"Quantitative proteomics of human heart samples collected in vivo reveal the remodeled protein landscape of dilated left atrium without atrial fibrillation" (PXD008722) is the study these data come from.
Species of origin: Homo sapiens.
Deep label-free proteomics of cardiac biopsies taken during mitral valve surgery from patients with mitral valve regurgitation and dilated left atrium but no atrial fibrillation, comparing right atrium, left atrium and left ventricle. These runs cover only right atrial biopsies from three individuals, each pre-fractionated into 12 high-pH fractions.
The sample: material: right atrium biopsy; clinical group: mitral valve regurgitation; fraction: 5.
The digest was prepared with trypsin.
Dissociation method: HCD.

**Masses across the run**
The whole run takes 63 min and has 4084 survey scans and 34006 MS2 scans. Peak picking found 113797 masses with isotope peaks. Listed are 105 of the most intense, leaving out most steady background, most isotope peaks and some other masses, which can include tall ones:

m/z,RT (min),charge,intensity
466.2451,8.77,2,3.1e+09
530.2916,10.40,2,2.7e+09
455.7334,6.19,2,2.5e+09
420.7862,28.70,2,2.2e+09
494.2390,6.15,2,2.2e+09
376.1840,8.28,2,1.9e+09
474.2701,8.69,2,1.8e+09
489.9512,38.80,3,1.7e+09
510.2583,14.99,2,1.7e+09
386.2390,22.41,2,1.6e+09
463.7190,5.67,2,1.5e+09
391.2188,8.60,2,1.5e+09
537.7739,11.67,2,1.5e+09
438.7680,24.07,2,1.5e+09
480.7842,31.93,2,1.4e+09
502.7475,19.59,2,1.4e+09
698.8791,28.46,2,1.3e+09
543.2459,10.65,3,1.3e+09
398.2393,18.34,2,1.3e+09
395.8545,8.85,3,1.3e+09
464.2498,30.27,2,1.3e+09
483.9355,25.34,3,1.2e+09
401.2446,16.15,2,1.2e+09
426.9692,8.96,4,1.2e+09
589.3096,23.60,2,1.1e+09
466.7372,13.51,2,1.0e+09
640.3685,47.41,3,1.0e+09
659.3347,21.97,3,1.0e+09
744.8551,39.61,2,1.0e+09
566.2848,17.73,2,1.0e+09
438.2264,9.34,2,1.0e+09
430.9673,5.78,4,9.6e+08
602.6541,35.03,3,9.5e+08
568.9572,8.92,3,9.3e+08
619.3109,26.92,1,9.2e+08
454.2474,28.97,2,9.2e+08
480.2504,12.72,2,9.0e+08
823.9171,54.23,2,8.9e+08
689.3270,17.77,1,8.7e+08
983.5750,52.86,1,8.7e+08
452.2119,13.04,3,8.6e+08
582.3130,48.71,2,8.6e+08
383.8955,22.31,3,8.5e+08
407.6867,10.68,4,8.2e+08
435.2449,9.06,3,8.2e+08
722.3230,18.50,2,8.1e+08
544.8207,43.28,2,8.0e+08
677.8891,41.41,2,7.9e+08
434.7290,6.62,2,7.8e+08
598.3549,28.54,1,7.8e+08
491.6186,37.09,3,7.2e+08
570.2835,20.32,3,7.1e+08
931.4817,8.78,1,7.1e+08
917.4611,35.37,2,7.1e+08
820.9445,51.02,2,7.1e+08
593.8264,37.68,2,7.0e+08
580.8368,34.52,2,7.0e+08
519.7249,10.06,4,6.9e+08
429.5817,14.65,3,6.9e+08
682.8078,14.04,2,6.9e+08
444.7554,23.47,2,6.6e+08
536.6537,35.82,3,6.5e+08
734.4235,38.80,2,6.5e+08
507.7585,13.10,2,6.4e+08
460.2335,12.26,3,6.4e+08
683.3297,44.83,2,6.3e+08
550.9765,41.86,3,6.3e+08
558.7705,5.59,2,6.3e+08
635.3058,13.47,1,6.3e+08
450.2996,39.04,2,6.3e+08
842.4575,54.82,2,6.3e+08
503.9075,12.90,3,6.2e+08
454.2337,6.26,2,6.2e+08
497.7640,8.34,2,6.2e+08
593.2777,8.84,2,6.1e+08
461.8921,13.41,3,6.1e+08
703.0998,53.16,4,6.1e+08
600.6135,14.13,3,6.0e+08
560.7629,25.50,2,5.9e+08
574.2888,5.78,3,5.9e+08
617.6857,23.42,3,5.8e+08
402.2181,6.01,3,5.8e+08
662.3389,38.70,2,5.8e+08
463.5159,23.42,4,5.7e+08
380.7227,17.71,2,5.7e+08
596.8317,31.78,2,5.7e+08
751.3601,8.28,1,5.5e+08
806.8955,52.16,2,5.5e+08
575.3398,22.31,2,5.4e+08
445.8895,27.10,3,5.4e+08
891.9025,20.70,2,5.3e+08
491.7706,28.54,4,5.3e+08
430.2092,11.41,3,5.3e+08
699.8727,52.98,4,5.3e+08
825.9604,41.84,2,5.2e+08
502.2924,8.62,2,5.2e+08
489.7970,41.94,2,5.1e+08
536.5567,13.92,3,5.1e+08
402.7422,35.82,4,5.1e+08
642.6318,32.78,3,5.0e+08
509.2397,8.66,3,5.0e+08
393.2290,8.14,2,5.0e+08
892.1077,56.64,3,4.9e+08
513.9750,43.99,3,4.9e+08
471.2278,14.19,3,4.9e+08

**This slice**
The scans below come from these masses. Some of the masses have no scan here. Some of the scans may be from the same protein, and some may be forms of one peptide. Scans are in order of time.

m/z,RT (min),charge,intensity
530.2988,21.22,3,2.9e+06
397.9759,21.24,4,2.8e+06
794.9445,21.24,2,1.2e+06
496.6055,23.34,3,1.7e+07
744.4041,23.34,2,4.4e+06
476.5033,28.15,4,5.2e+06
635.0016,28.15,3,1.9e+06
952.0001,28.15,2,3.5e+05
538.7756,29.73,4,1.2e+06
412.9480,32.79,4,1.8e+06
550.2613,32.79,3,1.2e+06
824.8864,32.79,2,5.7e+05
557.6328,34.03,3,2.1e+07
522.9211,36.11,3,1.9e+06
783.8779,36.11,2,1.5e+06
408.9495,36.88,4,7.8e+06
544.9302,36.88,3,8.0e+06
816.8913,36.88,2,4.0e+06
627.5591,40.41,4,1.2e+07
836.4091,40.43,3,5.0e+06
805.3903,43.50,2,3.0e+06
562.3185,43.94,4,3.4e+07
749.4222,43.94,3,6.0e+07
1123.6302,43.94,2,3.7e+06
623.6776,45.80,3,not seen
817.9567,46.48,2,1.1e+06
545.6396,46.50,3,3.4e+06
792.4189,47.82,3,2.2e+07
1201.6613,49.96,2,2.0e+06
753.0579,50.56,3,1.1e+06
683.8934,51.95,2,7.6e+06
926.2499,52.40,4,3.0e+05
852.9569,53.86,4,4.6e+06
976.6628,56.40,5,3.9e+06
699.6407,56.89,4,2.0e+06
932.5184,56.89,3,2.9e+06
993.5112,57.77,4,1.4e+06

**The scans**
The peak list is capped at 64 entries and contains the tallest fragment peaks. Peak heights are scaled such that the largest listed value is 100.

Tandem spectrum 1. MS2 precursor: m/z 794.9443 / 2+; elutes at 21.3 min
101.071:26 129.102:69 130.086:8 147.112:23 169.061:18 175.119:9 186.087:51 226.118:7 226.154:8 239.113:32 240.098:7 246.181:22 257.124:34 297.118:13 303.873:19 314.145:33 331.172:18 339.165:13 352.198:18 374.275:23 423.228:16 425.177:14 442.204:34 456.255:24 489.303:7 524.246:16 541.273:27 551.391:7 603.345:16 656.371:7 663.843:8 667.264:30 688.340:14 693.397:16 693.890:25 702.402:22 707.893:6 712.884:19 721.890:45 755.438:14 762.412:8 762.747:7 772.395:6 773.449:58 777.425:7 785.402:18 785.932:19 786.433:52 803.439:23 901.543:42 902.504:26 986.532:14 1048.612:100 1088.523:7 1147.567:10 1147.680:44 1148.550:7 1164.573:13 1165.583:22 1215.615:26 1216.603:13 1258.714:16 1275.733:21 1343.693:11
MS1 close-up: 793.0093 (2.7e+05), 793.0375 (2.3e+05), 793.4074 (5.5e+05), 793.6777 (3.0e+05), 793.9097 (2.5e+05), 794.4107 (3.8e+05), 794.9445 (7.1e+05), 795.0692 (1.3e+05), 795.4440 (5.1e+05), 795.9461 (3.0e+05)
Shortlist:
1) GQQQVFKGLNDKVK [0.99]
Protein: Trifunctional enzyme subunit alpha, mitochondrial (HADHA, P40939)
Interpreted peaks:
101.071	immonium Q
129.102	y1-H2O+
130.086	y1-NH3+
147.112	y1+
169.061	b2-NH3+
186.087	b2+
246.181	y2+
257.124	internal QQ
297.118	b3-NH3+
314.145	b3+
374.275	y3+
425.177	b4-NH3+
442.204	b4+
489.303	y4+
524.246	b5-NH3+
541.273	b5+
603.345	y5+
663.843	b12-NH3++
688.340	b6+
693.397	y12-H2O++
693.890	y12-NH3++
702.402	y12++
712.884	b13-H2O++
721.890	b13++
755.438	y7-H2O+
773.449	y7+
785.932	p-H2O++
786.433	p-NH3++
901.543	y8+
986.532	b9+
1048.612	y9+
1147.680	y10+
1215.615	b11+
1258.714	y11-NH3+
1275.733	y11+
1343.693	b12+

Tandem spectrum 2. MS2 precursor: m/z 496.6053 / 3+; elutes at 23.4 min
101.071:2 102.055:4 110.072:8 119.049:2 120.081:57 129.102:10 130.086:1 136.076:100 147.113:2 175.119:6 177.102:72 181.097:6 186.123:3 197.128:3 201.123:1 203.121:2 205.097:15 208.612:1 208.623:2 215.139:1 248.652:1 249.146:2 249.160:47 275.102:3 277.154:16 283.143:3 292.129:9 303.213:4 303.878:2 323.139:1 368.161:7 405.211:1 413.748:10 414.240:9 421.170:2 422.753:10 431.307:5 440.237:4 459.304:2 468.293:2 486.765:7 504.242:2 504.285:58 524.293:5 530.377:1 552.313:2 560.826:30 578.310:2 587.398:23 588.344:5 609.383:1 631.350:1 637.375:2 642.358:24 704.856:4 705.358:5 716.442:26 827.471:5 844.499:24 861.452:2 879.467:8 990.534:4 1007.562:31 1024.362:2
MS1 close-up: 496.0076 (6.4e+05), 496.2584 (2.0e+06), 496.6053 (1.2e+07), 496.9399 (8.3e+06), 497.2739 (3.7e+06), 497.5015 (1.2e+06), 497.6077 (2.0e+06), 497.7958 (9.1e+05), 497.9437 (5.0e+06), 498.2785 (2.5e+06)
Shortlist:
1) GFYIYQEGVKRK [0.99]
Protein: Trifunctional enzyme subunit alpha, mitochondrial (HADHA, P40939)
Interpreted peaks:
101.071	immonium Q
102.055	immonium E
120.081	immonium F
129.102	y1-H2O+
130.086	y1-NH3+
136.076	immonium Y
147.113	y1+
177.102	a2+
205.097	b2+
249.160	internal YI-CO
277.154	internal YI
292.129	internal YQ
303.213	y2+
368.161	b3+
405.211	internal IYQ
413.748	y7-H2O++
414.240	y7-NH3++
421.170	internal YQE
422.753	y7++
431.307	y3+
504.285	y8++
530.377	y4+
552.313	y9-NH3++
560.826	y9++
587.398	y5+
642.358	y10++
716.442	y6+
827.471	y7-NH3+
844.499	y7+
990.534	y8-NH3+
1007.562	y8+

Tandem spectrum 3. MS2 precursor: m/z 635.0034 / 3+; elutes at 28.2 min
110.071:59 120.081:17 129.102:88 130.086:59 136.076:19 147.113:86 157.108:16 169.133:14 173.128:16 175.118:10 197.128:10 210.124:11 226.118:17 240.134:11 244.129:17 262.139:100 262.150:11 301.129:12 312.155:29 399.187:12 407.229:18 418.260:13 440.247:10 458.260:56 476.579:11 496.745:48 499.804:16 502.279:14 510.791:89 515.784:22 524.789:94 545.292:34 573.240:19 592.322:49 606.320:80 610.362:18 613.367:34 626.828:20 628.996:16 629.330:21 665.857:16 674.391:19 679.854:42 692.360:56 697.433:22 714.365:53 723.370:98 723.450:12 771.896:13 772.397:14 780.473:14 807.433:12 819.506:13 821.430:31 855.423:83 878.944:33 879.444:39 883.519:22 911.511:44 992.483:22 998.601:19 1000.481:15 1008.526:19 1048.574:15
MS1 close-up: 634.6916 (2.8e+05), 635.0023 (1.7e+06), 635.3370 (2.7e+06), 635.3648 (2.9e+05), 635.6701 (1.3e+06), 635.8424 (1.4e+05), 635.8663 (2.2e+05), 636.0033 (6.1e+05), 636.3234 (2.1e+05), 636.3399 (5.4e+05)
Shortlist:
1) RPEKVIGMHYFSPVDK [0.99]
Protein: Trifunctional enzyme subunit alpha, mitochondrial (HADHA, P40939)
Interpreted peaks:
110.071	immonium H
120.081	immonium F
129.102	y1-H2O+
130.086	y1-NH3+
136.076	immonium Y
147.113	y1+
169.133	internal PV-CO
197.128	internal PV
244.129	y2-H2O+
262.139	y2+
301.129	internal HY
312.155	internal PVD
399.187	internal SPVD
440.247	y4-H2O+
458.260	y4+
496.745	y8++
515.784	b9-H2O++
524.789	b9++
545.292	y5+
606.320	b10++
610.362	b5+
628.996	p-H2O+++
629.330	p-NH3+++
679.854	b11++
692.360	y6+
714.365	b12-H2O++
723.370	b12++
723.450	b6+
771.896	b13++
772.397	b13++ isotope
780.473	b7+
821.430	b14++
855.423	y7+
878.944	b15++
879.444	b15++ isotope
883.519	a8+
911.511	b8+
992.483	y8+
1048.574	b9+

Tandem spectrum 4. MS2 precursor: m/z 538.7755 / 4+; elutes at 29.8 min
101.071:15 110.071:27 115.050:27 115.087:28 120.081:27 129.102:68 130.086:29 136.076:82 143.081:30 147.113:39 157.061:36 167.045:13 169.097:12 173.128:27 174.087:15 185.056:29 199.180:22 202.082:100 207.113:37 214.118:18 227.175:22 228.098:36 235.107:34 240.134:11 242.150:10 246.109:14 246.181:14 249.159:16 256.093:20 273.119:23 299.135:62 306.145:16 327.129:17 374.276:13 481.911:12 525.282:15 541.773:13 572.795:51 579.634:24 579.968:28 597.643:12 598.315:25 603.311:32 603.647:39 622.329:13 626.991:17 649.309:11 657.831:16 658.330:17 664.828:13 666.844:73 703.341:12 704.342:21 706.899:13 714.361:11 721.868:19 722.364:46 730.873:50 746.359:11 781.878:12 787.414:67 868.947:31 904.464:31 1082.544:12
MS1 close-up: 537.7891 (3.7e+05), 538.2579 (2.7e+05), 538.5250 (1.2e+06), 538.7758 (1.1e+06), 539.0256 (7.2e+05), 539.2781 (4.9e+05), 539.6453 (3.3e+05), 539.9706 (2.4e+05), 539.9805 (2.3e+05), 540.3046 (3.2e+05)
Shortlist:
1) SNAAAYLQHLC(+57.02)YRNDKVK as its M+1 isotope [0.99]
Protein: Catenin delta-1 (CTNND1, O60716)
Interpreted peaks:
101.071	immonium Q
110.071	immonium H
115.087	internal AA-CO
129.102	y1-H2O+
130.086	y1-NH3+
136.076	immonium Y
143.081	internal AA
147.113	y1+
174.087	a2+
185.056	b2-NH3+
202.082	b2+
207.113	internal AY-CO
214.118	internal AAA
235.107	internal AY
242.150	internal LQ
246.181	y2+
256.093	b3-NH3+
273.119	b3+
306.145	internal AAY
327.129	b4-NH3+
374.276	y3+
525.282	y12+++
541.773	y8++
579.634	y13+++
579.968	y13+++ isotope
598.315	y9++
603.311	y14+++
603.647	y14+++ isotope
626.991	y15+++
658.330	y10-NH3++
666.844	y10++
721.868	y11-H2O++
722.364	y11-NH3++
730.873	y11++
787.414	y12++
868.947	y13++
904.464	y14++
1082.544	y8+

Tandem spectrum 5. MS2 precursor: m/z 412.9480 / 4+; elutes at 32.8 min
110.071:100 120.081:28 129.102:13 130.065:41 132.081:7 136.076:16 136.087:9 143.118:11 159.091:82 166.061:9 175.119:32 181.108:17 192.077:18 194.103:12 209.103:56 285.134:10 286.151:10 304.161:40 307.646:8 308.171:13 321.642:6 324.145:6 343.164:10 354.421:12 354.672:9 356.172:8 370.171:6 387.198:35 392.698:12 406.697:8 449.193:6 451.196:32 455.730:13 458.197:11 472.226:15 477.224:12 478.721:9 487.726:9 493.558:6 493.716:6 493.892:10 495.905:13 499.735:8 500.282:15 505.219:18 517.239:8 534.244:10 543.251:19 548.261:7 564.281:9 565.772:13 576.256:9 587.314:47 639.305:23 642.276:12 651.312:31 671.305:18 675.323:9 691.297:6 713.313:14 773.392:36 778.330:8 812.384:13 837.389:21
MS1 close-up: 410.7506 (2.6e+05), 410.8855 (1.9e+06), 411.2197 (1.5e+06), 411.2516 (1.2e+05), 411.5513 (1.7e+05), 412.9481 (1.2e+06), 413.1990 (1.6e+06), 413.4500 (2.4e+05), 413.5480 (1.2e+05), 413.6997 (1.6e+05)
Shortlist:
1) VAHFGYHWSLM(+15.99)ER [0.99]
Protein: NADH dehydrogenase [ubiquinone] 1 alpha subcomplex subunit 1 (NDUFA1, O15239)
Interpreted peaks:
110.071	immonium H
120.081	immonium F
136.076	immonium Y
143.118	a2+
159.091	immonium W
175.119	y1+
181.108	internal AH-CO
209.103	internal AH
285.134	internal HF
286.151	y2-H2O+
304.161	y2+
308.171	b3+
324.145	internal HW
356.172	internal AHF
387.198	y3-CH4SO+
406.697	b7++
451.196	y3+
455.730	y7-CH4SO++
478.721	y7-H2O++
487.726	y7++
493.558	y11+++
493.892	y11+++ isotope
499.735	b8++
500.282	y4-CH4SO+
505.219	internal HFGY
517.239	y12+++
534.244	b9-H2O++
543.251	b9++
564.281	y4+
587.314	y5-CH4SO+
639.305	y10-CH4SO++
651.312	y5+
671.305	y10++
675.323	b6+
773.392	y6-CH4SO+
812.384	b7+
837.389	y6+

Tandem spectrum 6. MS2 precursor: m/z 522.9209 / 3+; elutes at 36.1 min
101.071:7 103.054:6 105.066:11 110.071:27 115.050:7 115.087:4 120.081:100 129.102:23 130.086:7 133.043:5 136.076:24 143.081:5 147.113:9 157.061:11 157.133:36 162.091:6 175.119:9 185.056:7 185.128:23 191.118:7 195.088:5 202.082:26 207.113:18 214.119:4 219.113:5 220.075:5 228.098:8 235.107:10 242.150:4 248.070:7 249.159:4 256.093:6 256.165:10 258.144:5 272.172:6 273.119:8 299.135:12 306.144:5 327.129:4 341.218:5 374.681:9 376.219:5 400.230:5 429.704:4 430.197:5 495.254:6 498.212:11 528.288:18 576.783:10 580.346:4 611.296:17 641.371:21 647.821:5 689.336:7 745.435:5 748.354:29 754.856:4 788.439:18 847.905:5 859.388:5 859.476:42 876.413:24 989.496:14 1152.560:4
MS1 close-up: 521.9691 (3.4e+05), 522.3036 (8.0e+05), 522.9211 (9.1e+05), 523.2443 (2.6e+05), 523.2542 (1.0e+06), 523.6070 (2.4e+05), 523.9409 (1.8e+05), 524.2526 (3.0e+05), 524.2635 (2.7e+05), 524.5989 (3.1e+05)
Shortlist:
1) SNAAAYLQHLC(+57.02)YR [0.99]
Protein: Catenin delta-1 (CTNND1, O60716)
Interpreted peaks:
101.071	immonium Q
110.071	immonium H
133.043	immonium C(cam)
136.076	immonium Y
175.119	y1+
185.056	b2-NH3+
202.082	b2+
214.119	internal AAA
256.093	b3-NH3+
273.119	b3+
306.144	internal AAY
327.129	b4-NH3+
374.681	y5++
430.197	y6-NH3++
495.254	y7++
498.212	y3+
576.783	y8++
611.296	y4+
647.821	y10++
748.354	y5+
859.388	y6-NH3+
876.413	y6+
989.496	y7+
1152.560	y8+

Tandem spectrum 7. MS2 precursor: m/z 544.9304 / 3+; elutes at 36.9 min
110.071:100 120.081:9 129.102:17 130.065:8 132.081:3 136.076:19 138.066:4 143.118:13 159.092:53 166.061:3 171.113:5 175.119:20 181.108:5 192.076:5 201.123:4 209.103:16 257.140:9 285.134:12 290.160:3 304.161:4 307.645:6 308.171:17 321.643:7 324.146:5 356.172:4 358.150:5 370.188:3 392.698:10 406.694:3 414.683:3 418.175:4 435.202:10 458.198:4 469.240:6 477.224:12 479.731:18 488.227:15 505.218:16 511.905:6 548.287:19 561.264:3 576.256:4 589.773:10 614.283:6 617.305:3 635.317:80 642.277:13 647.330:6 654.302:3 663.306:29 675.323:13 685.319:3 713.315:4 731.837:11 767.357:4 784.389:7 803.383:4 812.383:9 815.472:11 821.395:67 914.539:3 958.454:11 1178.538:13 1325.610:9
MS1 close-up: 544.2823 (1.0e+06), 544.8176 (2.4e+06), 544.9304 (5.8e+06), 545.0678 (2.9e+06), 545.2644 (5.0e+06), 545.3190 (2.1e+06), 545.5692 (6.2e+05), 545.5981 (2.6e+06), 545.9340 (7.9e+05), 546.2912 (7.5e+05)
Compared with scan 5, the neutral mass is about 15.99 Da lighter. The peaks in common include that scan's b3+, b6+, b7+, b7++, y1+ and y2+. Moved by the same mass, divided by the ion's charge: scan 5's y3+ to 435.202, y4+ to 548.287, y5+ to 635.317, y6+ to 821.395, y7++ to 479.731.
Shortlist:
1) VAHFGYHWSLMER [0.99]
Protein: NADH dehydrogenase [ubiquinone] 1 alpha subcomplex subunit 1 (NDUFA1, O15239)
Interpreted peaks:
110.071	immonium H
120.081	immonium F
136.076	immonium Y
143.118	a2+
159.092	immonium W
171.113	b2+
175.119	y1+
181.108	internal AH-CO
201.123	internal SL
209.103	internal AH
257.140	internal HF-CO
285.134	internal HF
290.160	b3-H2O+
304.161	y2+
308.171	b3+
324.146	internal HW
356.172	internal AHF
358.150	internal GYH
406.694	b7++
418.175	y3-NH3+
435.202	y3+
479.731	y7++
488.227	y11+++
505.218	internal HFGY
511.905	y12+++
548.287	y4+
561.264	y8++
589.773	y9++
617.305	y5-H2O+
635.317	y5+
647.330	a6+
654.302	y10-H2O++
663.306	y10++
675.323	b6+
731.837	y11++
767.357	y12++
784.389	a7+
803.383	y6-H2O+
812.383	b7+
821.395	y6+
958.454	y7+
1178.538	y9+
1325.610	y10+

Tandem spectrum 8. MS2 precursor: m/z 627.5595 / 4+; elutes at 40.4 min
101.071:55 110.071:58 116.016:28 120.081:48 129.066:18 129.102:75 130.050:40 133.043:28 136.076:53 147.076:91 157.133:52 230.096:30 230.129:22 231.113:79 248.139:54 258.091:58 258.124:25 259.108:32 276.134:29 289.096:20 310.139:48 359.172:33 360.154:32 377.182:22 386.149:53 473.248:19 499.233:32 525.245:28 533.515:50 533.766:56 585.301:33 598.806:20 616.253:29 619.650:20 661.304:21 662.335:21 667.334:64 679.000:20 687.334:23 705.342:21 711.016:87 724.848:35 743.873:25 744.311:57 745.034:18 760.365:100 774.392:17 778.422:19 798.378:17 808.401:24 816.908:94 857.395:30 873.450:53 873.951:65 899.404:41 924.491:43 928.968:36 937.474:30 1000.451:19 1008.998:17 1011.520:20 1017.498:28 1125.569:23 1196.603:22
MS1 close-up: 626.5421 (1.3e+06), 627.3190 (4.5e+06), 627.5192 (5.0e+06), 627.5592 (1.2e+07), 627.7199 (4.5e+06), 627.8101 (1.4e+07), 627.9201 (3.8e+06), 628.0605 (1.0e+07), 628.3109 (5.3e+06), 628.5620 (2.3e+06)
Shortlist:
1) QFTPC(+57.02)QLLADHANSPNKKFYQ [0.99]
Protein: Trifunctional enzyme subunit alpha, mitochondrial (HADHA, P40939)
Interpreted peaks:
101.071	a1+
110.071	immonium H
120.081	immonium F
129.066	y1-H2O+
130.050	y1-NH3+
133.043	immonium C(cam)
136.076	immonium Y
147.076	y1+
230.096	internal PC(+57.02)-CO
248.139	a2+
258.091	internal PC(+57.02)
258.124	b2-H2O+
259.108	b2-NH3+
276.134	b2+
289.096	internal C(+57.02)Q
310.139	y2+
359.172	b3-H2O+
360.154	b3-NH3+
377.182	b3+
386.149	internal PC(+57.02)Q
499.233	internal PC(+57.02)QL
533.515	y18++++
533.766	y18++++ isotope
585.301	y4+
598.806	y10++
616.253	b5-H2O+
667.334	y11++
711.016	y18+++
724.848	y12++
744.311	b6-H2O+
760.365	y13++
778.422	internal PNKKFY
808.401	y14-NH3++
816.908	y14++
857.395	b7-H2O+
873.450	y15++
873.951	y15++ isotope
924.491	y7+
928.968	y16-NH3++
937.474	y16++
1011.520	y8+
1017.498	y17++
1125.569	y9+
1196.603	y10+

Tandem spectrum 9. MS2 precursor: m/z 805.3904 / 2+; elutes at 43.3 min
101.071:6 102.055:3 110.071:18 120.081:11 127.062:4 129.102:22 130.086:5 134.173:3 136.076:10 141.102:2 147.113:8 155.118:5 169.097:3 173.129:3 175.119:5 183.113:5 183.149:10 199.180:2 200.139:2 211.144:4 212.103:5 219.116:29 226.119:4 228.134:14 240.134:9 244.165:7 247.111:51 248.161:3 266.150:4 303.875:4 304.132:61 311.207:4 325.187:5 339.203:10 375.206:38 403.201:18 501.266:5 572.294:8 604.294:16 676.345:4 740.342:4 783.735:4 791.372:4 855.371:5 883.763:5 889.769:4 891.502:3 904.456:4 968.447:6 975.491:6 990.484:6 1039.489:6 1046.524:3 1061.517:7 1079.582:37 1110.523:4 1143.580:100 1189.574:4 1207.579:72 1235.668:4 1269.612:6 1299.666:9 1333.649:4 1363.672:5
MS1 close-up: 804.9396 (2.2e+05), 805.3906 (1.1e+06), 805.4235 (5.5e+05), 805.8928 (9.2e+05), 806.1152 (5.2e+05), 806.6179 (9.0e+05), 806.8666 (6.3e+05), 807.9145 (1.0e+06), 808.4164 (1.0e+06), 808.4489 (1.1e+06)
Shortlist:
1) M(+15.99)VGVPAALDMM(+31.99)LTGR [0.45]
2) M(+15.99)VGVPAALDM(+31.99)MLTGR [0.40]
The doubt is over which residue is modified.
Protein: Trifunctional enzyme subunit alpha, mitochondrial (HADHA, P40939)
Interpreted peaks, taking the likeliest candidate:
175.119	y1+
183.113	b2-CH4SO+
219.116	a2+
240.134	b3-CH4SO+
247.111	b2+
304.132	b3+
325.187	internal GVPA
339.203	b4-CH4SO+
375.206	a4+
403.201	b4+
604.294	y11++
740.342	y6+
855.371	y7+
968.447	y8+
1039.489	y9+
1110.523	y10+
1189.574	y11-H2O+
1207.579	y11+
1363.672	y13+

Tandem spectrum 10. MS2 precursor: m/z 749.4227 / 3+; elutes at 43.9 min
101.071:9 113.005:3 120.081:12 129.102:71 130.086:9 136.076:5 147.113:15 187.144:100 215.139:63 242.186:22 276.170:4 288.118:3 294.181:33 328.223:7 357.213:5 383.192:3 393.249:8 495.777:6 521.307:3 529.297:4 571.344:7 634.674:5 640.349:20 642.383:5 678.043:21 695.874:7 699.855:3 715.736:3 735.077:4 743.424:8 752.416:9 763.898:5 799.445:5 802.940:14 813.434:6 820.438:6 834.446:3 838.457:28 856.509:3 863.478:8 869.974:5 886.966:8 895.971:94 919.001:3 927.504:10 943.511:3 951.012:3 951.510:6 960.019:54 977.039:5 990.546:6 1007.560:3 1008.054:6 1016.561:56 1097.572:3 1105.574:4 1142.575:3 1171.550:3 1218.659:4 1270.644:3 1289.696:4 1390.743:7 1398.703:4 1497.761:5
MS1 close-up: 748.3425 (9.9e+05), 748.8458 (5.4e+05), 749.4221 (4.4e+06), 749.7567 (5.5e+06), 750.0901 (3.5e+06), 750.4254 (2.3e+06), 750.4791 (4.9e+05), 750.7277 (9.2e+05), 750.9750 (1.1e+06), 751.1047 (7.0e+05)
Shortlist:
1) TILKDATLTALDRGQQQVFK [0.99]
Protein: Trifunctional enzyme subunit alpha, mitochondrial (HADHA, P40939)
Interpreted peaks:
101.071	immonium Q
120.081	immonium F
129.102	y1-H2O+
130.086	y1-NH3+
147.113	y1+
187.144	a2+
215.139	b2+
242.186	internal LK
276.170	y2-H2O+
288.118	internal DAT
294.181	y2+
328.223	b3+
357.213	internal LKD
393.249	y3+
495.777	y8++
521.307	y4+
571.344	b5+
640.349	y17+++
642.383	b6+
678.043	y18+++
695.874	y12++
715.736	y19+++
743.424	b7+
752.416	y13++
799.445	b15++
802.940	y14++
834.446	y7+
838.457	y15++
856.509	b8+
863.478	b16++
886.966	y16-H2O++
895.971	y16++
919.001	b17-NH3++
927.504	b17++
951.012	y17-H2O++
951.510	y17-NH3++
960.019	y17++
977.039	b18++
990.546	y8+
1007.560	y18-H2O++
1008.054	y18-NH3++
1016.561	y18++
1105.574	y9+
1218.659	y10+
1289.696	y11+
1390.743	y12+

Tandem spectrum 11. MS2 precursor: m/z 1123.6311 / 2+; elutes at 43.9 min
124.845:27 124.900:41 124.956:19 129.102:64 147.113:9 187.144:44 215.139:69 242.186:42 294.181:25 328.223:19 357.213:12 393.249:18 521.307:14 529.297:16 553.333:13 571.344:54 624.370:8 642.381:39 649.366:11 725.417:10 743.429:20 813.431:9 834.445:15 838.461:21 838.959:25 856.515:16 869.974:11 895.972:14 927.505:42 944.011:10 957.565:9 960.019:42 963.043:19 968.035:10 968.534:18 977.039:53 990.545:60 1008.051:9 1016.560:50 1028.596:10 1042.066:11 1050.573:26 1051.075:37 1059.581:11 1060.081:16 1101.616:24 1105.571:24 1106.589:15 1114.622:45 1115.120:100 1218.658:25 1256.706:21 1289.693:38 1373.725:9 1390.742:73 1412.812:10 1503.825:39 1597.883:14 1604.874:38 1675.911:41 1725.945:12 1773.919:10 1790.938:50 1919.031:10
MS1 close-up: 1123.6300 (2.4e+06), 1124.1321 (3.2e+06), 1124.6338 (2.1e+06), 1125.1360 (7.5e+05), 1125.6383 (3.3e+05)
Same neutral mass as scan 10, in a different charge state and at about the same time. The peaks in common include that scan's y9+, y10+, y11+, y12+, y15++, y16++, y17++ and y18++.
Shortlist:
1) TILKDATLTALDRGQQQVFK [0.99]
Protein: Trifunctional enzyme subunit alpha, mitochondrial (HADHA, P40939)
Interpreted peaks:
129.102	y1-H2O+
147.113	y1+
187.144	a2+
215.139	b2+
242.186	internal LK
294.181	y2+
328.223	b3+
357.213	internal LKD
393.249	y3+
521.307	y4+
553.333	b5-H2O+
571.344	b5+
624.370	b6-H2O+
642.381	b6+
649.366	y5+
725.417	b7-H2O+
743.429	b7+
834.445	y7+
838.461	y15++
838.959	y15++ isotope
856.515	b8+
895.972	y16++
927.505	b17++
957.565	b9+
960.019	y17++
968.035	b18-H2O++
968.534	b18-NH3++
977.039	b18++
990.545	y8+
1008.051	y18-NH3++
1016.560	y18++
1028.596	b10+
1042.066	b19-NH3++
1050.573	b19++
1051.075	b19++ isotope
1105.571	y9+
1114.622	p-H2O++
1115.120	p-NH3++
1218.658	y10+
1256.706	b12+
1289.693	y11+
1373.725	y12-NH3+
1390.742	y12+
1412.812	b13+
1503.825	y13+
1597.883	b15+
1604.874	y14+
1675.911	y15+
1725.945	b16+
1773.919	y16-NH3+
1790.938	y16+
1919.031	y17+

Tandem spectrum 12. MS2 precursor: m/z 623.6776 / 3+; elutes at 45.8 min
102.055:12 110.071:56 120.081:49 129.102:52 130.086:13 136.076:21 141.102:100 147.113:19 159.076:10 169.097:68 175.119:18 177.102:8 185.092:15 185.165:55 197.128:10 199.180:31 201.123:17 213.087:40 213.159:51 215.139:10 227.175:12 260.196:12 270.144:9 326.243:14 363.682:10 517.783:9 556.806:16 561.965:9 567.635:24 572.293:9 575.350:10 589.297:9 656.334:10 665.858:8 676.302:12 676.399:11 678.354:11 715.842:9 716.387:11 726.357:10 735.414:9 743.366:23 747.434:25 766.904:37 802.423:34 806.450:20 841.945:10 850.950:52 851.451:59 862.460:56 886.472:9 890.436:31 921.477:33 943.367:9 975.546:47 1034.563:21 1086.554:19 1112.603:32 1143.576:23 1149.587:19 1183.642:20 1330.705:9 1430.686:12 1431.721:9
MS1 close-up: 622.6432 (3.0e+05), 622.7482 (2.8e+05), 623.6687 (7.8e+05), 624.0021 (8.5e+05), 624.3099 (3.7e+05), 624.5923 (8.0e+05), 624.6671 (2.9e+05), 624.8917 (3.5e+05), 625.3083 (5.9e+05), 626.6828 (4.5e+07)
Shortlist:
1) VIIISAEGPVFSSGHDLK [0.99]
Protein: Enoyl-CoA hydratase domain-containing protein 3, mitochondrial (ECHDC3, Q96DC8)
Interpreted peaks:
102.055	immonium E
110.071	immonium H
120.081	immonium F
129.102	y1-H2O+
130.086	y1-NH3+
147.113	y1+
185.165	a2+
213.159	b2+
260.196	y2+
326.243	b3+
572.293	y11++
656.334	y6+
715.842	y14++
743.366	y7+
890.436	y8+
1086.554	y10+
1143.576	y11+
1430.686	y14+

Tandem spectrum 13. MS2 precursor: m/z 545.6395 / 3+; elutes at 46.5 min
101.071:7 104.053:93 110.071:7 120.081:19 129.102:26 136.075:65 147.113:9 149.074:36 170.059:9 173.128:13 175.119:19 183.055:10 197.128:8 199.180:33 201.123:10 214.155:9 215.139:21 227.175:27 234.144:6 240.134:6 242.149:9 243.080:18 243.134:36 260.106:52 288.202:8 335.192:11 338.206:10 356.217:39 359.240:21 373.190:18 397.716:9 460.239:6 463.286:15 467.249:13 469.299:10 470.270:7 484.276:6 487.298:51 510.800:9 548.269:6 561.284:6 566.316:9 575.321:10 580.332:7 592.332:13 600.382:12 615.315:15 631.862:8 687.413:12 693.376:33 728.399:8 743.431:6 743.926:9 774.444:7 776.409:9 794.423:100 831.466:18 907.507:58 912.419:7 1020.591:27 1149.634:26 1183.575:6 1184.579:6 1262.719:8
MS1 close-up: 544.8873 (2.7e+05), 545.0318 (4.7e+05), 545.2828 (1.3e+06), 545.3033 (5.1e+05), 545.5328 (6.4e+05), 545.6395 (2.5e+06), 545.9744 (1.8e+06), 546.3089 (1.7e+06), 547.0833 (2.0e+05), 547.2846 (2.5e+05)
Shortlist:
1) MQLLEIITTEKTSK [0.99]
Protein: Trifunctional enzyme subunit alpha, mitochondrial (HADHA, P40939)
Interpreted peaks:
101.071	immonium Q
104.053	immonium M
129.102	y1-H2O+
147.113	y1+
197.128	internal IT-H2O
199.180	internal LL-CO
214.155	internal QL-CO
215.139	internal IT
227.175	internal LL
234.144	y2+
242.149	internal QL
243.080	b2-NH3+
243.134	internal LE
260.106	b2+
335.192	y3+
338.206	internal LLE-H2O
356.217	internal LLE
373.190	b3+
397.716	y7++
460.239	internal TTEK
463.286	y4+
469.299	internal LLEI
484.276	internal QLLE
510.800	y9++
566.316	y10-H2O++
575.321	y10++
592.332	y5+
615.315	b5+
631.862	y11++
693.376	y6+
728.399	b6+
743.431	y13-H2O++
743.926	y13-NH3++
776.409	y7-H2O+
794.423	y7+
907.507	y8+
1020.591	y9+
1149.634	y10+
1262.719	y11+

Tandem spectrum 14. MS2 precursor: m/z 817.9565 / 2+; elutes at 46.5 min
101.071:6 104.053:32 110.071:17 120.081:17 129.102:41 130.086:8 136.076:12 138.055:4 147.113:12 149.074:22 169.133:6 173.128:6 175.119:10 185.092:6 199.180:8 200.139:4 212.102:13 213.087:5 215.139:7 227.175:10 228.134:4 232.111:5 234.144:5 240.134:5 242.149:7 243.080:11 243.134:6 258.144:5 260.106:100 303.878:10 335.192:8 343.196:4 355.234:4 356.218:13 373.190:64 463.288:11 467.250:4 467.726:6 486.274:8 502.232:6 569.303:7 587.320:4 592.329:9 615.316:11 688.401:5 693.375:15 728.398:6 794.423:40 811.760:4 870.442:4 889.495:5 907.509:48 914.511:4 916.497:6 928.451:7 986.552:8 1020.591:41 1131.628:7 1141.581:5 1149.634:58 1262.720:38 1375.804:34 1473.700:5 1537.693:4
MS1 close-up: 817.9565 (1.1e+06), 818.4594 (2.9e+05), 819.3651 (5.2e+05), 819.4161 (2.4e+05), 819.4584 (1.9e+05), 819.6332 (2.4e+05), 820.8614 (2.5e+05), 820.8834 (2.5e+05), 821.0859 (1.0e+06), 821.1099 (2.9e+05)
The same neutral mass as scan 13, in a different charge state and at about the same time. Recurring here: that scan's y4+, y5+, y6+, y7+, y8+, y9+, y10+ and y11+.
Shortlist:
1) MQLLEIITTEKTSK [0.99]
Protein: Trifunctional enzyme subunit alpha, mitochondrial (HADHA, P40939)
Interpreted peaks:
101.071	immonium Q
104.053	immonium M
129.102	y1-H2O+
130.086	y1-NH3+
147.113	y1+
199.180	internal LL-CO
215.139	internal IT
227.175	internal LL
232.111	a2+
234.144	y2+
240.134	internal EK-H2O
242.149	internal QL
243.080	b2-NH3+
243.134	internal LE
258.144	internal EK
260.106	b2+
335.192	y3+
355.234	internal QLL
356.218	internal LLE
373.190	b3+
463.288	y4+
486.274	b4+
587.320	a5+
592.329	y5+
615.316	b5+
688.401	y12++
693.375	y6+
728.398	b6+
794.423	y7+
889.495	y8-H2O+
907.509	y8+
1020.591	y9+
1131.628	y10-H2O+
1149.634	y10+
1262.720	y11+
1375.804	y12+

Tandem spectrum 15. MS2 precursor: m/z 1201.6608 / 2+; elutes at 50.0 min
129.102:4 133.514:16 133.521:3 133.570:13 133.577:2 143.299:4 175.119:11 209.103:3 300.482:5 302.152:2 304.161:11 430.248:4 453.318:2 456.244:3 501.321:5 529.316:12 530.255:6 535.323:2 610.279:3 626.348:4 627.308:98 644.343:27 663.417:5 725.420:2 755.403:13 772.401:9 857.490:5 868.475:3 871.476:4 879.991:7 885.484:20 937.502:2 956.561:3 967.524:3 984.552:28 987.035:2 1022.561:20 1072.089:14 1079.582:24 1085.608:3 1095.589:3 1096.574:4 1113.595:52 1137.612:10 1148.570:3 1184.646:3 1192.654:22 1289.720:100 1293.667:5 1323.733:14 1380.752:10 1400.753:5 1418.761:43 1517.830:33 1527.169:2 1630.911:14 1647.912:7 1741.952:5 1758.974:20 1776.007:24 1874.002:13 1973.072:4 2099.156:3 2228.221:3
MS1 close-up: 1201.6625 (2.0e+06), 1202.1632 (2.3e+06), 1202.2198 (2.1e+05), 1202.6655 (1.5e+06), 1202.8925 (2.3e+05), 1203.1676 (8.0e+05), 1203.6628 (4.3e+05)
Shortlist:
1) KMGLVDQLVEPLGPGLKPPEER [0.99]
Protein: Trifunctional enzyme subunit alpha, mitochondrial (HADHA, P40939)
Interpreted peaks:
175.119	y1+
302.152	internal MGL
304.161	y2+
430.248	b4+
456.244	internal LVDQ
501.321	a5+
529.316	b5+
530.255	y4+
535.323	internal PLGPGL
610.279	y5-NH3+
627.308	y5+
644.343	b6+
755.403	y6+
772.401	b7+
857.490	a8+
871.476	y16-NH3++
879.991	y16++
885.484	b8+
937.502	y17++
956.561	a9+
967.524	b9-NH3+
984.552	b9+
987.035	y18++
1022.561	y9+
1072.089	y20++
1079.582	y10+
1085.608	a10+
1095.589	b10-H2O+
1096.574	b10-NH3+
1113.595	b10+
1137.612	y21++
1289.720	y12+
1323.733	b12+
1380.752	b13+
1400.753	y13-H2O+
1418.761	y13+
1517.830	y14+
1630.911	y15+
1647.912	b16+
1741.952	y16-NH3+
1758.974	y16+
1776.007	b17+
1874.002	y17+
1973.072	y18+
2099.156	b20+

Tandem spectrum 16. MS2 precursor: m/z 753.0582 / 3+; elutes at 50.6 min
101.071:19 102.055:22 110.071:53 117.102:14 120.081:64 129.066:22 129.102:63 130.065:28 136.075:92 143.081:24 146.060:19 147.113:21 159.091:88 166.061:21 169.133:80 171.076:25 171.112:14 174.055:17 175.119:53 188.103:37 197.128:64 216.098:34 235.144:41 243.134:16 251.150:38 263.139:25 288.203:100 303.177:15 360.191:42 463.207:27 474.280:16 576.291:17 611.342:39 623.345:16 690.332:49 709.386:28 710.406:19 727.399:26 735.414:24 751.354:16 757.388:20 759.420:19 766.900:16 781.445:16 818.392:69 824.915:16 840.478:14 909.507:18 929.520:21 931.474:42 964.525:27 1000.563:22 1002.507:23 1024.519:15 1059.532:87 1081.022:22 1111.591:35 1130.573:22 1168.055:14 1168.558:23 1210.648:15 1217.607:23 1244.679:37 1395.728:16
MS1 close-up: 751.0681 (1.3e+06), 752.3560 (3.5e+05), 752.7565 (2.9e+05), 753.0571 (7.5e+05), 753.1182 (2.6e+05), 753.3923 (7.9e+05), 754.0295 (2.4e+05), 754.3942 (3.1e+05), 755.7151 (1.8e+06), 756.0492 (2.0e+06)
Shortlist:
1) ESKTPAILEASAGAIQNLC(+57.02)AGR [0.99]
Protein: Catenin delta-1 (CTNND1, O60716)
Interpreted peaks:
101.071	immonium Q
102.055	a1+
175.119	y1+
216.098	internal SAG
263.139	b5-H2O++
303.177	y3+
463.207	y4+
576.291	y5+
690.332	y6+
709.386	b7-H2O+
727.399	b7+
818.392	y7+
840.478	b8+
931.474	y8+
1002.507	y9+
1059.532	y10+
1130.573	y11+
1217.607	y12+

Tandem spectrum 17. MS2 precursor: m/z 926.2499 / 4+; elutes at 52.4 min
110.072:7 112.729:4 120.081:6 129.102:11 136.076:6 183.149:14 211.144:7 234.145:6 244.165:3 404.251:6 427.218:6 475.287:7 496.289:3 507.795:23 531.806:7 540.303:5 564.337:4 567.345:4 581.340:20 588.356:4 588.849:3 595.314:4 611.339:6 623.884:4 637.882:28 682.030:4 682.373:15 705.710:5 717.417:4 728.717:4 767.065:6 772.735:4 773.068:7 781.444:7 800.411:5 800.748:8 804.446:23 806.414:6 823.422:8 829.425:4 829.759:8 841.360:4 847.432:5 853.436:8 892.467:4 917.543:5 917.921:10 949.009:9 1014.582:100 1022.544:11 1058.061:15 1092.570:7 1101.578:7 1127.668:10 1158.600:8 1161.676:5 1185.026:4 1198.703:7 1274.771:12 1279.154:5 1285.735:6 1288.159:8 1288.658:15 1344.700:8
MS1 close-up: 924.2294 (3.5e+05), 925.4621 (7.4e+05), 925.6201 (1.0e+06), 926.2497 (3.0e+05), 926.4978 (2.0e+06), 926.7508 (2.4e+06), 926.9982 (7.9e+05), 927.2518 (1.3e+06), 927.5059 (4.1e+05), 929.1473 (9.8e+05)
Shortlist:
1) HRVLKEVEAVIPDHC(+57.02)IFASNTSALPISEIAAVSK [0.99]
Protein: Trifunctional enzyme subunit alpha, mitochondrial (HADHA, P40939)
Interpreted peaks:
110.072	immonium H
120.081	immonium F
129.102	y1-H2O+
183.149	internal IP-CO
211.144	internal IP
234.145	y2+
404.251	y4+
427.218	internal PISE
475.287	y5+
496.289	b8++
507.795	y10++
531.806	b9++
540.303	internal PISEI
564.337	y11++
581.340	b10++
595.314	b15+++
611.339	internal PISEIA
637.882	b11++
682.030	b17+++
705.710	b18+++
717.417	y7+
772.735	b20+++
773.068	b20+++ isotope
804.446	y8+
806.414	b21+++
892.467	b15++
949.009	b16++
1014.582	y10+
1022.544	b17++
1058.061	b18++
1092.570	b19-H2O++
1101.578	b19++
1127.668	y11+
1158.600	b20++
1161.676	b10+
1198.703	y12+
1279.154	b23-H2O++
1285.735	y13+
1288.159	b23++
1288.658	b23++ isotope
1344.700	b24++

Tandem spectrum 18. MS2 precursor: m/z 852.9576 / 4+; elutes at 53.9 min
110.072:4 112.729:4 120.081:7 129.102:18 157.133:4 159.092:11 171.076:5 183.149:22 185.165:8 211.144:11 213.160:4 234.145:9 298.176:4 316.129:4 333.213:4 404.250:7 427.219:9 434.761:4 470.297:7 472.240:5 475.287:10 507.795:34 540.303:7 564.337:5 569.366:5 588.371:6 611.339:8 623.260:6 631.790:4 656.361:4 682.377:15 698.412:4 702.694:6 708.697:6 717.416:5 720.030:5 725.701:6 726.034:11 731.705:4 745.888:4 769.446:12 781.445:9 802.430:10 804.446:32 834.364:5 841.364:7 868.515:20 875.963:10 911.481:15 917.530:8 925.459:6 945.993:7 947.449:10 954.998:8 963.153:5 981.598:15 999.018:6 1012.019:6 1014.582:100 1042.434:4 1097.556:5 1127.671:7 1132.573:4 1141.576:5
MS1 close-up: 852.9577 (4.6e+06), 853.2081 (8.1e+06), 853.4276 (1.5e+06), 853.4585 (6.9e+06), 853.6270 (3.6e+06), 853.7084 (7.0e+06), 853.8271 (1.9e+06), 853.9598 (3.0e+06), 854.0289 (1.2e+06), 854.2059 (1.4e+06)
Relative to scan 17, the neutral mass is about 293.17 Da lighter. The peaks in common include scan 17's y4+, y5+, y7+, y8+, y10+, y10++, y11+ and y11++. Shifted by that mass, divided by the ion's charge: that scan's b10+ to 868.515 (b8+ here), b10++ to 434.761 (b8++ here), b15++ to 745.888 (b13++ here), b16++ to 802.430 (b14++ here), b17++ to 875.963 (b15++ here).
Shortlist:
1) VLKEVEAVIPDHC(+57.02)IFASNTSALPISEIAAVSK [0.99]
Protein: Trifunctional enzyme subunit alpha, mitochondrial (HADHA, P40939)
Interpreted peaks:
110.072	immonium H
120.081	immonium F
129.102	y1-H2O+
183.149	internal IP-CO
185.165	a2+
211.144	internal IP
213.160	b2+
234.145	y2+
298.176	internal PIS
333.213	y3+
404.250	y4+
427.219	internal PISE
434.761	b8++
470.297	b4+
475.287	y5+
507.795	y10++
540.303	internal PISEI
564.337	y11++
569.366	b5+
588.371	y6+
611.339	internal PISEIA
623.260	internal PDHC(+57.02)I
698.412	b6+
708.697	b19+++
717.416	y7+
745.888	b13++
769.446	b7+
802.430	b14++
804.446	y8+
868.515	b8+
875.963	b15++
911.481	b16++
917.530	y9+
945.993	b17-H2O++
954.998	b17++
981.598	b9+
1012.019	b18++
1014.582	y10+
1097.556	b20-NH3++
1127.671	y11+
1132.573	b21-H2O++
1141.576	b21++

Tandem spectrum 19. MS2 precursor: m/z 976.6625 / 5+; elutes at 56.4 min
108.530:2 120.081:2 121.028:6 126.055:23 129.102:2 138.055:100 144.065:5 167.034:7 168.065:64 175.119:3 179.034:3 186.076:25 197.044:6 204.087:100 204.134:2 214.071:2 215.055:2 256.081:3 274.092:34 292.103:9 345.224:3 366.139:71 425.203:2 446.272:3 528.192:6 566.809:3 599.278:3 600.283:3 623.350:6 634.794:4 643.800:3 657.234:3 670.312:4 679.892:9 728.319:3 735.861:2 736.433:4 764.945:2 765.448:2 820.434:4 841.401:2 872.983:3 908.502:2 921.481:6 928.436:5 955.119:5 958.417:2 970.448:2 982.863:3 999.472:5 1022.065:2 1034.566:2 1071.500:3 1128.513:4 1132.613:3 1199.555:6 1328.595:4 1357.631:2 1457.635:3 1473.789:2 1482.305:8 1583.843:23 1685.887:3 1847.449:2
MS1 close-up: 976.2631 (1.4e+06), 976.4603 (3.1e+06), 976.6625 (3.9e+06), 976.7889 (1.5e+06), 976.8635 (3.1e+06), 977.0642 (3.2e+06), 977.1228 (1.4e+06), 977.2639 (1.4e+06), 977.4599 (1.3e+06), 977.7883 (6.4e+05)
Shortlist:
1) LSLHRPALEDLLLGSEAN(+1913.68)LTC(+57.02)TLTGLR as its M+2 isotope [0.90]
Protein: Immunoglobulin heavy constant alpha 1 (IGHA1, P01876) (or a close relative)
Interpreted peaks:
138.055	HexNAc fragment
144.065	HexNAc fragment
168.065	HexNAc-2H2O
175.119	y1+
186.076	HexNAc-H2O
204.087	HexNAc
274.092	NeuAc-H2O
292.103	NeuAc
345.224	y3+
366.139	HexHexNAc
446.272	y4+
528.192	Hex2HexNAc
566.809	b10++
623.350	b11++
657.234	HexHexNAcNeuAc
679.892	b12++
736.433	b13++
764.945	b14++
765.448	b14++ isotope
820.434	y7+
872.983	b16++
908.502	b17++
921.481	y8+
1022.065	b19++
1034.566	y9+
1132.613	b10+
1482.305	Y0++
1583.843	Y1++
1847.449	Y4++

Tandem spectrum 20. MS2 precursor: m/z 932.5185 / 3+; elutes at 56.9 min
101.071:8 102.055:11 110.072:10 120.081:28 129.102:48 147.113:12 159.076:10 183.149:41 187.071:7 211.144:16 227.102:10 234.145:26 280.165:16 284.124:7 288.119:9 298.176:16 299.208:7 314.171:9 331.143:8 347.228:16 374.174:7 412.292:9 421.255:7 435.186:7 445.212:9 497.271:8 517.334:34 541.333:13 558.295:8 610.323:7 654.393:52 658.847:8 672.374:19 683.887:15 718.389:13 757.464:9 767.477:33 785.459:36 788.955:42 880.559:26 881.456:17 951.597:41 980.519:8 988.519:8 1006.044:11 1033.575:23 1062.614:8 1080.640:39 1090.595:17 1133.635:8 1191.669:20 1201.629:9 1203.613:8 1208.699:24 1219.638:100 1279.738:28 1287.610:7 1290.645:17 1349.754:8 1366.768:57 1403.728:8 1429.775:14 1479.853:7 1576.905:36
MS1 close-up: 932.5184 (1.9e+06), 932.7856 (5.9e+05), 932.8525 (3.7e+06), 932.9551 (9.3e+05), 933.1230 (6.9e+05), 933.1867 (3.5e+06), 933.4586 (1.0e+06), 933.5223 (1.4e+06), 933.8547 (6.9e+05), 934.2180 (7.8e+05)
Shortlist:
1) KVALEMLFTGEPISAQEALLHGLLSK [0.99]
Protein: Enoyl-CoA hydratase domain-containing protein 3, mitochondrial (ECHDC3, Q96DC8)
Interpreted peaks:
101.071	immonium Q
102.055	immonium E
110.072	immonium H
120.081	immonium F
129.102	y1-H2O+
147.113	y1+
159.076	internal TG
187.071	internal GE
211.144	b2-NH3+
227.102	internal EP
234.145	y2+
280.165	internal PIS-H2O
284.124	internal GEP
288.119	internal TGE
298.176	internal PIS
299.208	b3+
314.171	internal ALE
347.228	y3+
374.174	internal LEM
412.292	b4+
421.255	internal LLHG
435.186	internal FTGE
445.212	internal ALEM
497.271	internal PISAQ
517.334	y5+
541.333	b5+
610.323	b11++
654.393	y6+
658.847	b12++
672.374	b6+
683.887	y13++
757.464	a7+
767.477	y7+
785.459	b7+
788.955	y15++
880.559	y8+
951.597	y9+
1006.044	y19++
1033.575	b9+
1080.640	y10+
1090.595	b10+
1191.669	y11-NH3+
1201.629	b11-H2O+
1208.699	y11+
1219.638	b11+
1279.738	y12+
1366.768	y13+
1429.775	b13+
1479.853	y14+
1576.905	y15+

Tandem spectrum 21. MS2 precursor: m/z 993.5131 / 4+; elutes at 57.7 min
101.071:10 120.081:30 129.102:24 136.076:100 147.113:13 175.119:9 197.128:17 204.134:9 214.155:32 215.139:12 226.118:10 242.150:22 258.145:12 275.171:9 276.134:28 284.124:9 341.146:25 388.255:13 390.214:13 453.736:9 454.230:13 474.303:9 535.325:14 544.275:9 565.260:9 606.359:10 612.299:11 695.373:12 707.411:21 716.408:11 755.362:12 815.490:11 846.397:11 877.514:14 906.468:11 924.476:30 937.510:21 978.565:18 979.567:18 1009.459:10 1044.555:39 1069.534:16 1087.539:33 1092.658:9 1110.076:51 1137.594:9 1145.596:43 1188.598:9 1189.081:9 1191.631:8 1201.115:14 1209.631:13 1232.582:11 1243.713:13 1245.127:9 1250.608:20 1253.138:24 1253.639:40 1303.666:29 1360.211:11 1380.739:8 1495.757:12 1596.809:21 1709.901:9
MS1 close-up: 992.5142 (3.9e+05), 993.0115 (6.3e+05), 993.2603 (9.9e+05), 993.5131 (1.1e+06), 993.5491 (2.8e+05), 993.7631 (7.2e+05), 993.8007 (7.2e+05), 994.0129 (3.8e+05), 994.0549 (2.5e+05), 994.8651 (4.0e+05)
Shortlist:
1) QLPQDLGTAYYLTSQAMVDNLALRDGQEGITAFLQK as its M+2 isotope [0.99]
Protein: Enoyl-CoA hydratase domain-containing protein 3, mitochondrial (ECHDC3, Q96DC8)
Interpreted peaks:
101.071	a1+
120.081	immonium F
129.102	y1-H2O+
136.076	immonium Y
147.113	y1+
197.128	internal LT-H2O
214.155	a2+
215.139	internal LT
226.118	internal PQ
242.150	b2+
258.145	y2-NH3+
275.171	y2+
341.146	internal PQD
388.255	y3+
454.230	internal LPQD
535.325	y4+
565.260	b5-NH3+
606.359	y5+
612.299	internal PQDLGT
695.373	b6+
707.411	y6+
877.514	y8+
906.468	b9-H2O+
924.476	b9+
937.510	y17++
1044.555	y19++
1069.534	b10-H2O+
1087.539	b10+
1110.076	y20++
1145.596	y21++
1191.631	y11+
1201.115	y22-NH3++
1209.631	y22++
1232.582	b11-H2O+
1250.608	b11+
1253.138	y23++
1253.639	y23++ isotope
1303.666	y24++
1360.211	y25++

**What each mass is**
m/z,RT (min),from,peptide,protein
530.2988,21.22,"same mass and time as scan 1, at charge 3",GQQQVFKGLNDKVK,HADHA
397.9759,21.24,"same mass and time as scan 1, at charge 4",GQQQVFKGLNDKVK,HADHA
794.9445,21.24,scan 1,GQQQVFKGLNDKVK,HADHA
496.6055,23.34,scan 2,GFYIYQEGVKRK,HADHA
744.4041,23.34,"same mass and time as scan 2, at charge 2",GFYIYQEGVKRK,HADHA
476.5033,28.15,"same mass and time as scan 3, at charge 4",RPEKVIGMHYFSPVDK,HADHA
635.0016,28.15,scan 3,RPEKVIGMHYFSPVDK,HADHA
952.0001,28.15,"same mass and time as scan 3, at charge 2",RPEKVIGMHYFSPVDK,HADHA
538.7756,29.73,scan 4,SNAAAYLQHLC(+57.02)YRNDKVK as its M+1 isotope,CTNND1
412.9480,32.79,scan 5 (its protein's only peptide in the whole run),VAHFGYHWSLM(+15.99)ER,NDUFA1 (rests on one peptide)
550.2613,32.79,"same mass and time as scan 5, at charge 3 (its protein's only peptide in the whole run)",VAHFGYHWSLM(+15.99)ER,NDUFA1 (rests on one peptide)
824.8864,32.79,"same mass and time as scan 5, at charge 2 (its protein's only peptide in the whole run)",VAHFGYHWSLM(+15.99)ER,NDUFA1 (rests on one peptide)
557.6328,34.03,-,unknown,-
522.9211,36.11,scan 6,SNAAAYLQHLC(+57.02)YR,CTNND1
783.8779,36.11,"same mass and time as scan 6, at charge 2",SNAAAYLQHLC(+57.02)YR,CTNND1
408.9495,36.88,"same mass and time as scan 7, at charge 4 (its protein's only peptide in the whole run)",VAHFGYHWSLMER,NDUFA1 (rests on one peptide)
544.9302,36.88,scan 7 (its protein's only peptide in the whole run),VAHFGYHWSLMER,NDUFA1 (rests on one peptide)
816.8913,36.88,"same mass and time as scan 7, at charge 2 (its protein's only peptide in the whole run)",VAHFGYHWSLMER,NDUFA1 (rests on one peptide)
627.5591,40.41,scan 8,QFTPC(+57.02)QLLADHANSPNKKFYQ,HADHA
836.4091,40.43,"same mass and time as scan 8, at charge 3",QFTPC(+57.02)QLLADHANSPNKKFYQ,HADHA
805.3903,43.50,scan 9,M(+15.99)VGVPAALDMM(+31.99)LTGR (site uncertain),HADHA
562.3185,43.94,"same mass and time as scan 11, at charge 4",TILKDATLTALDRGQQQVFK,HADHA
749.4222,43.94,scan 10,TILKDATLTALDRGQQQVFK,HADHA
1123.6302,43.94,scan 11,TILKDATLTALDRGQQQVFK,HADHA
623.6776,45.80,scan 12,VIIISAEGPVFSSGHDLK,ECHDC3
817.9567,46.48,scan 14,MQLLEIITTEKTSK,HADHA
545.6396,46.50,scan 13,MQLLEIITTEKTSK,HADHA
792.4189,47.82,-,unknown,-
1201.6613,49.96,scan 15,KMGLVDQLVEPLGPGLKPPEER,HADHA
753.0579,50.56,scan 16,ESKTPAILEASAGAIQNLC(+57.02)AGR,CTNND1
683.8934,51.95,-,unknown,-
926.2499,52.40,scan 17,HRVLKEVEAVIPDHC(+57.02)IFASNTSALPISEIAAVSK,HADHA
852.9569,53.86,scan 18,VLKEVEAVIPDHC(+57.02)IFASNTSALPISEIAAVSK,HADHA
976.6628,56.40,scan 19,LSLHRPALEDLLLGSEAN(+1913.68)LTC(+57.02)TLTGLR as its M+2 isotope,IGHA1 (or a close relative)
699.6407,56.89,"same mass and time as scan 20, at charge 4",KVALEMLFTGEPISAQEALLHGLLSK,ECHDC3
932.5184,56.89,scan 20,KVALEMLFTGEPISAQEALLHGLLSK,ECHDC3
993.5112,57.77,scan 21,QLPQDLGTAYYLTSQAMVDNLALRDGQEGITAFLQK as its M+2 isotope,ECHDC3

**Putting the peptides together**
- Scans 1, 2, 3, 8, 9, 10, 11, 13, 14, 15, 17 and 18: 10 peptides of Trifunctional enzyme subunit alpha, mitochondrial (HADHA, P40939). These scans cover residues 191-205, 214-235, 387-413, 456-519, 635-646 and 743-763 of its 763 residues.
- Scans 4, 6 and 16: 3 peptides of Catenin delta-1 (CTNND1, O60716). These scans cover residues 384-401 and 674-695 of its 968 residues.
- Scans 12, 20 and 21: 3 peptides of Enoyl-CoA hydratase domain-containing protein 3, mitochondrial (ECHDC3, Q96DC8). These scans cover residues 93-110, 197-222 and 258-293 of its 303 residues.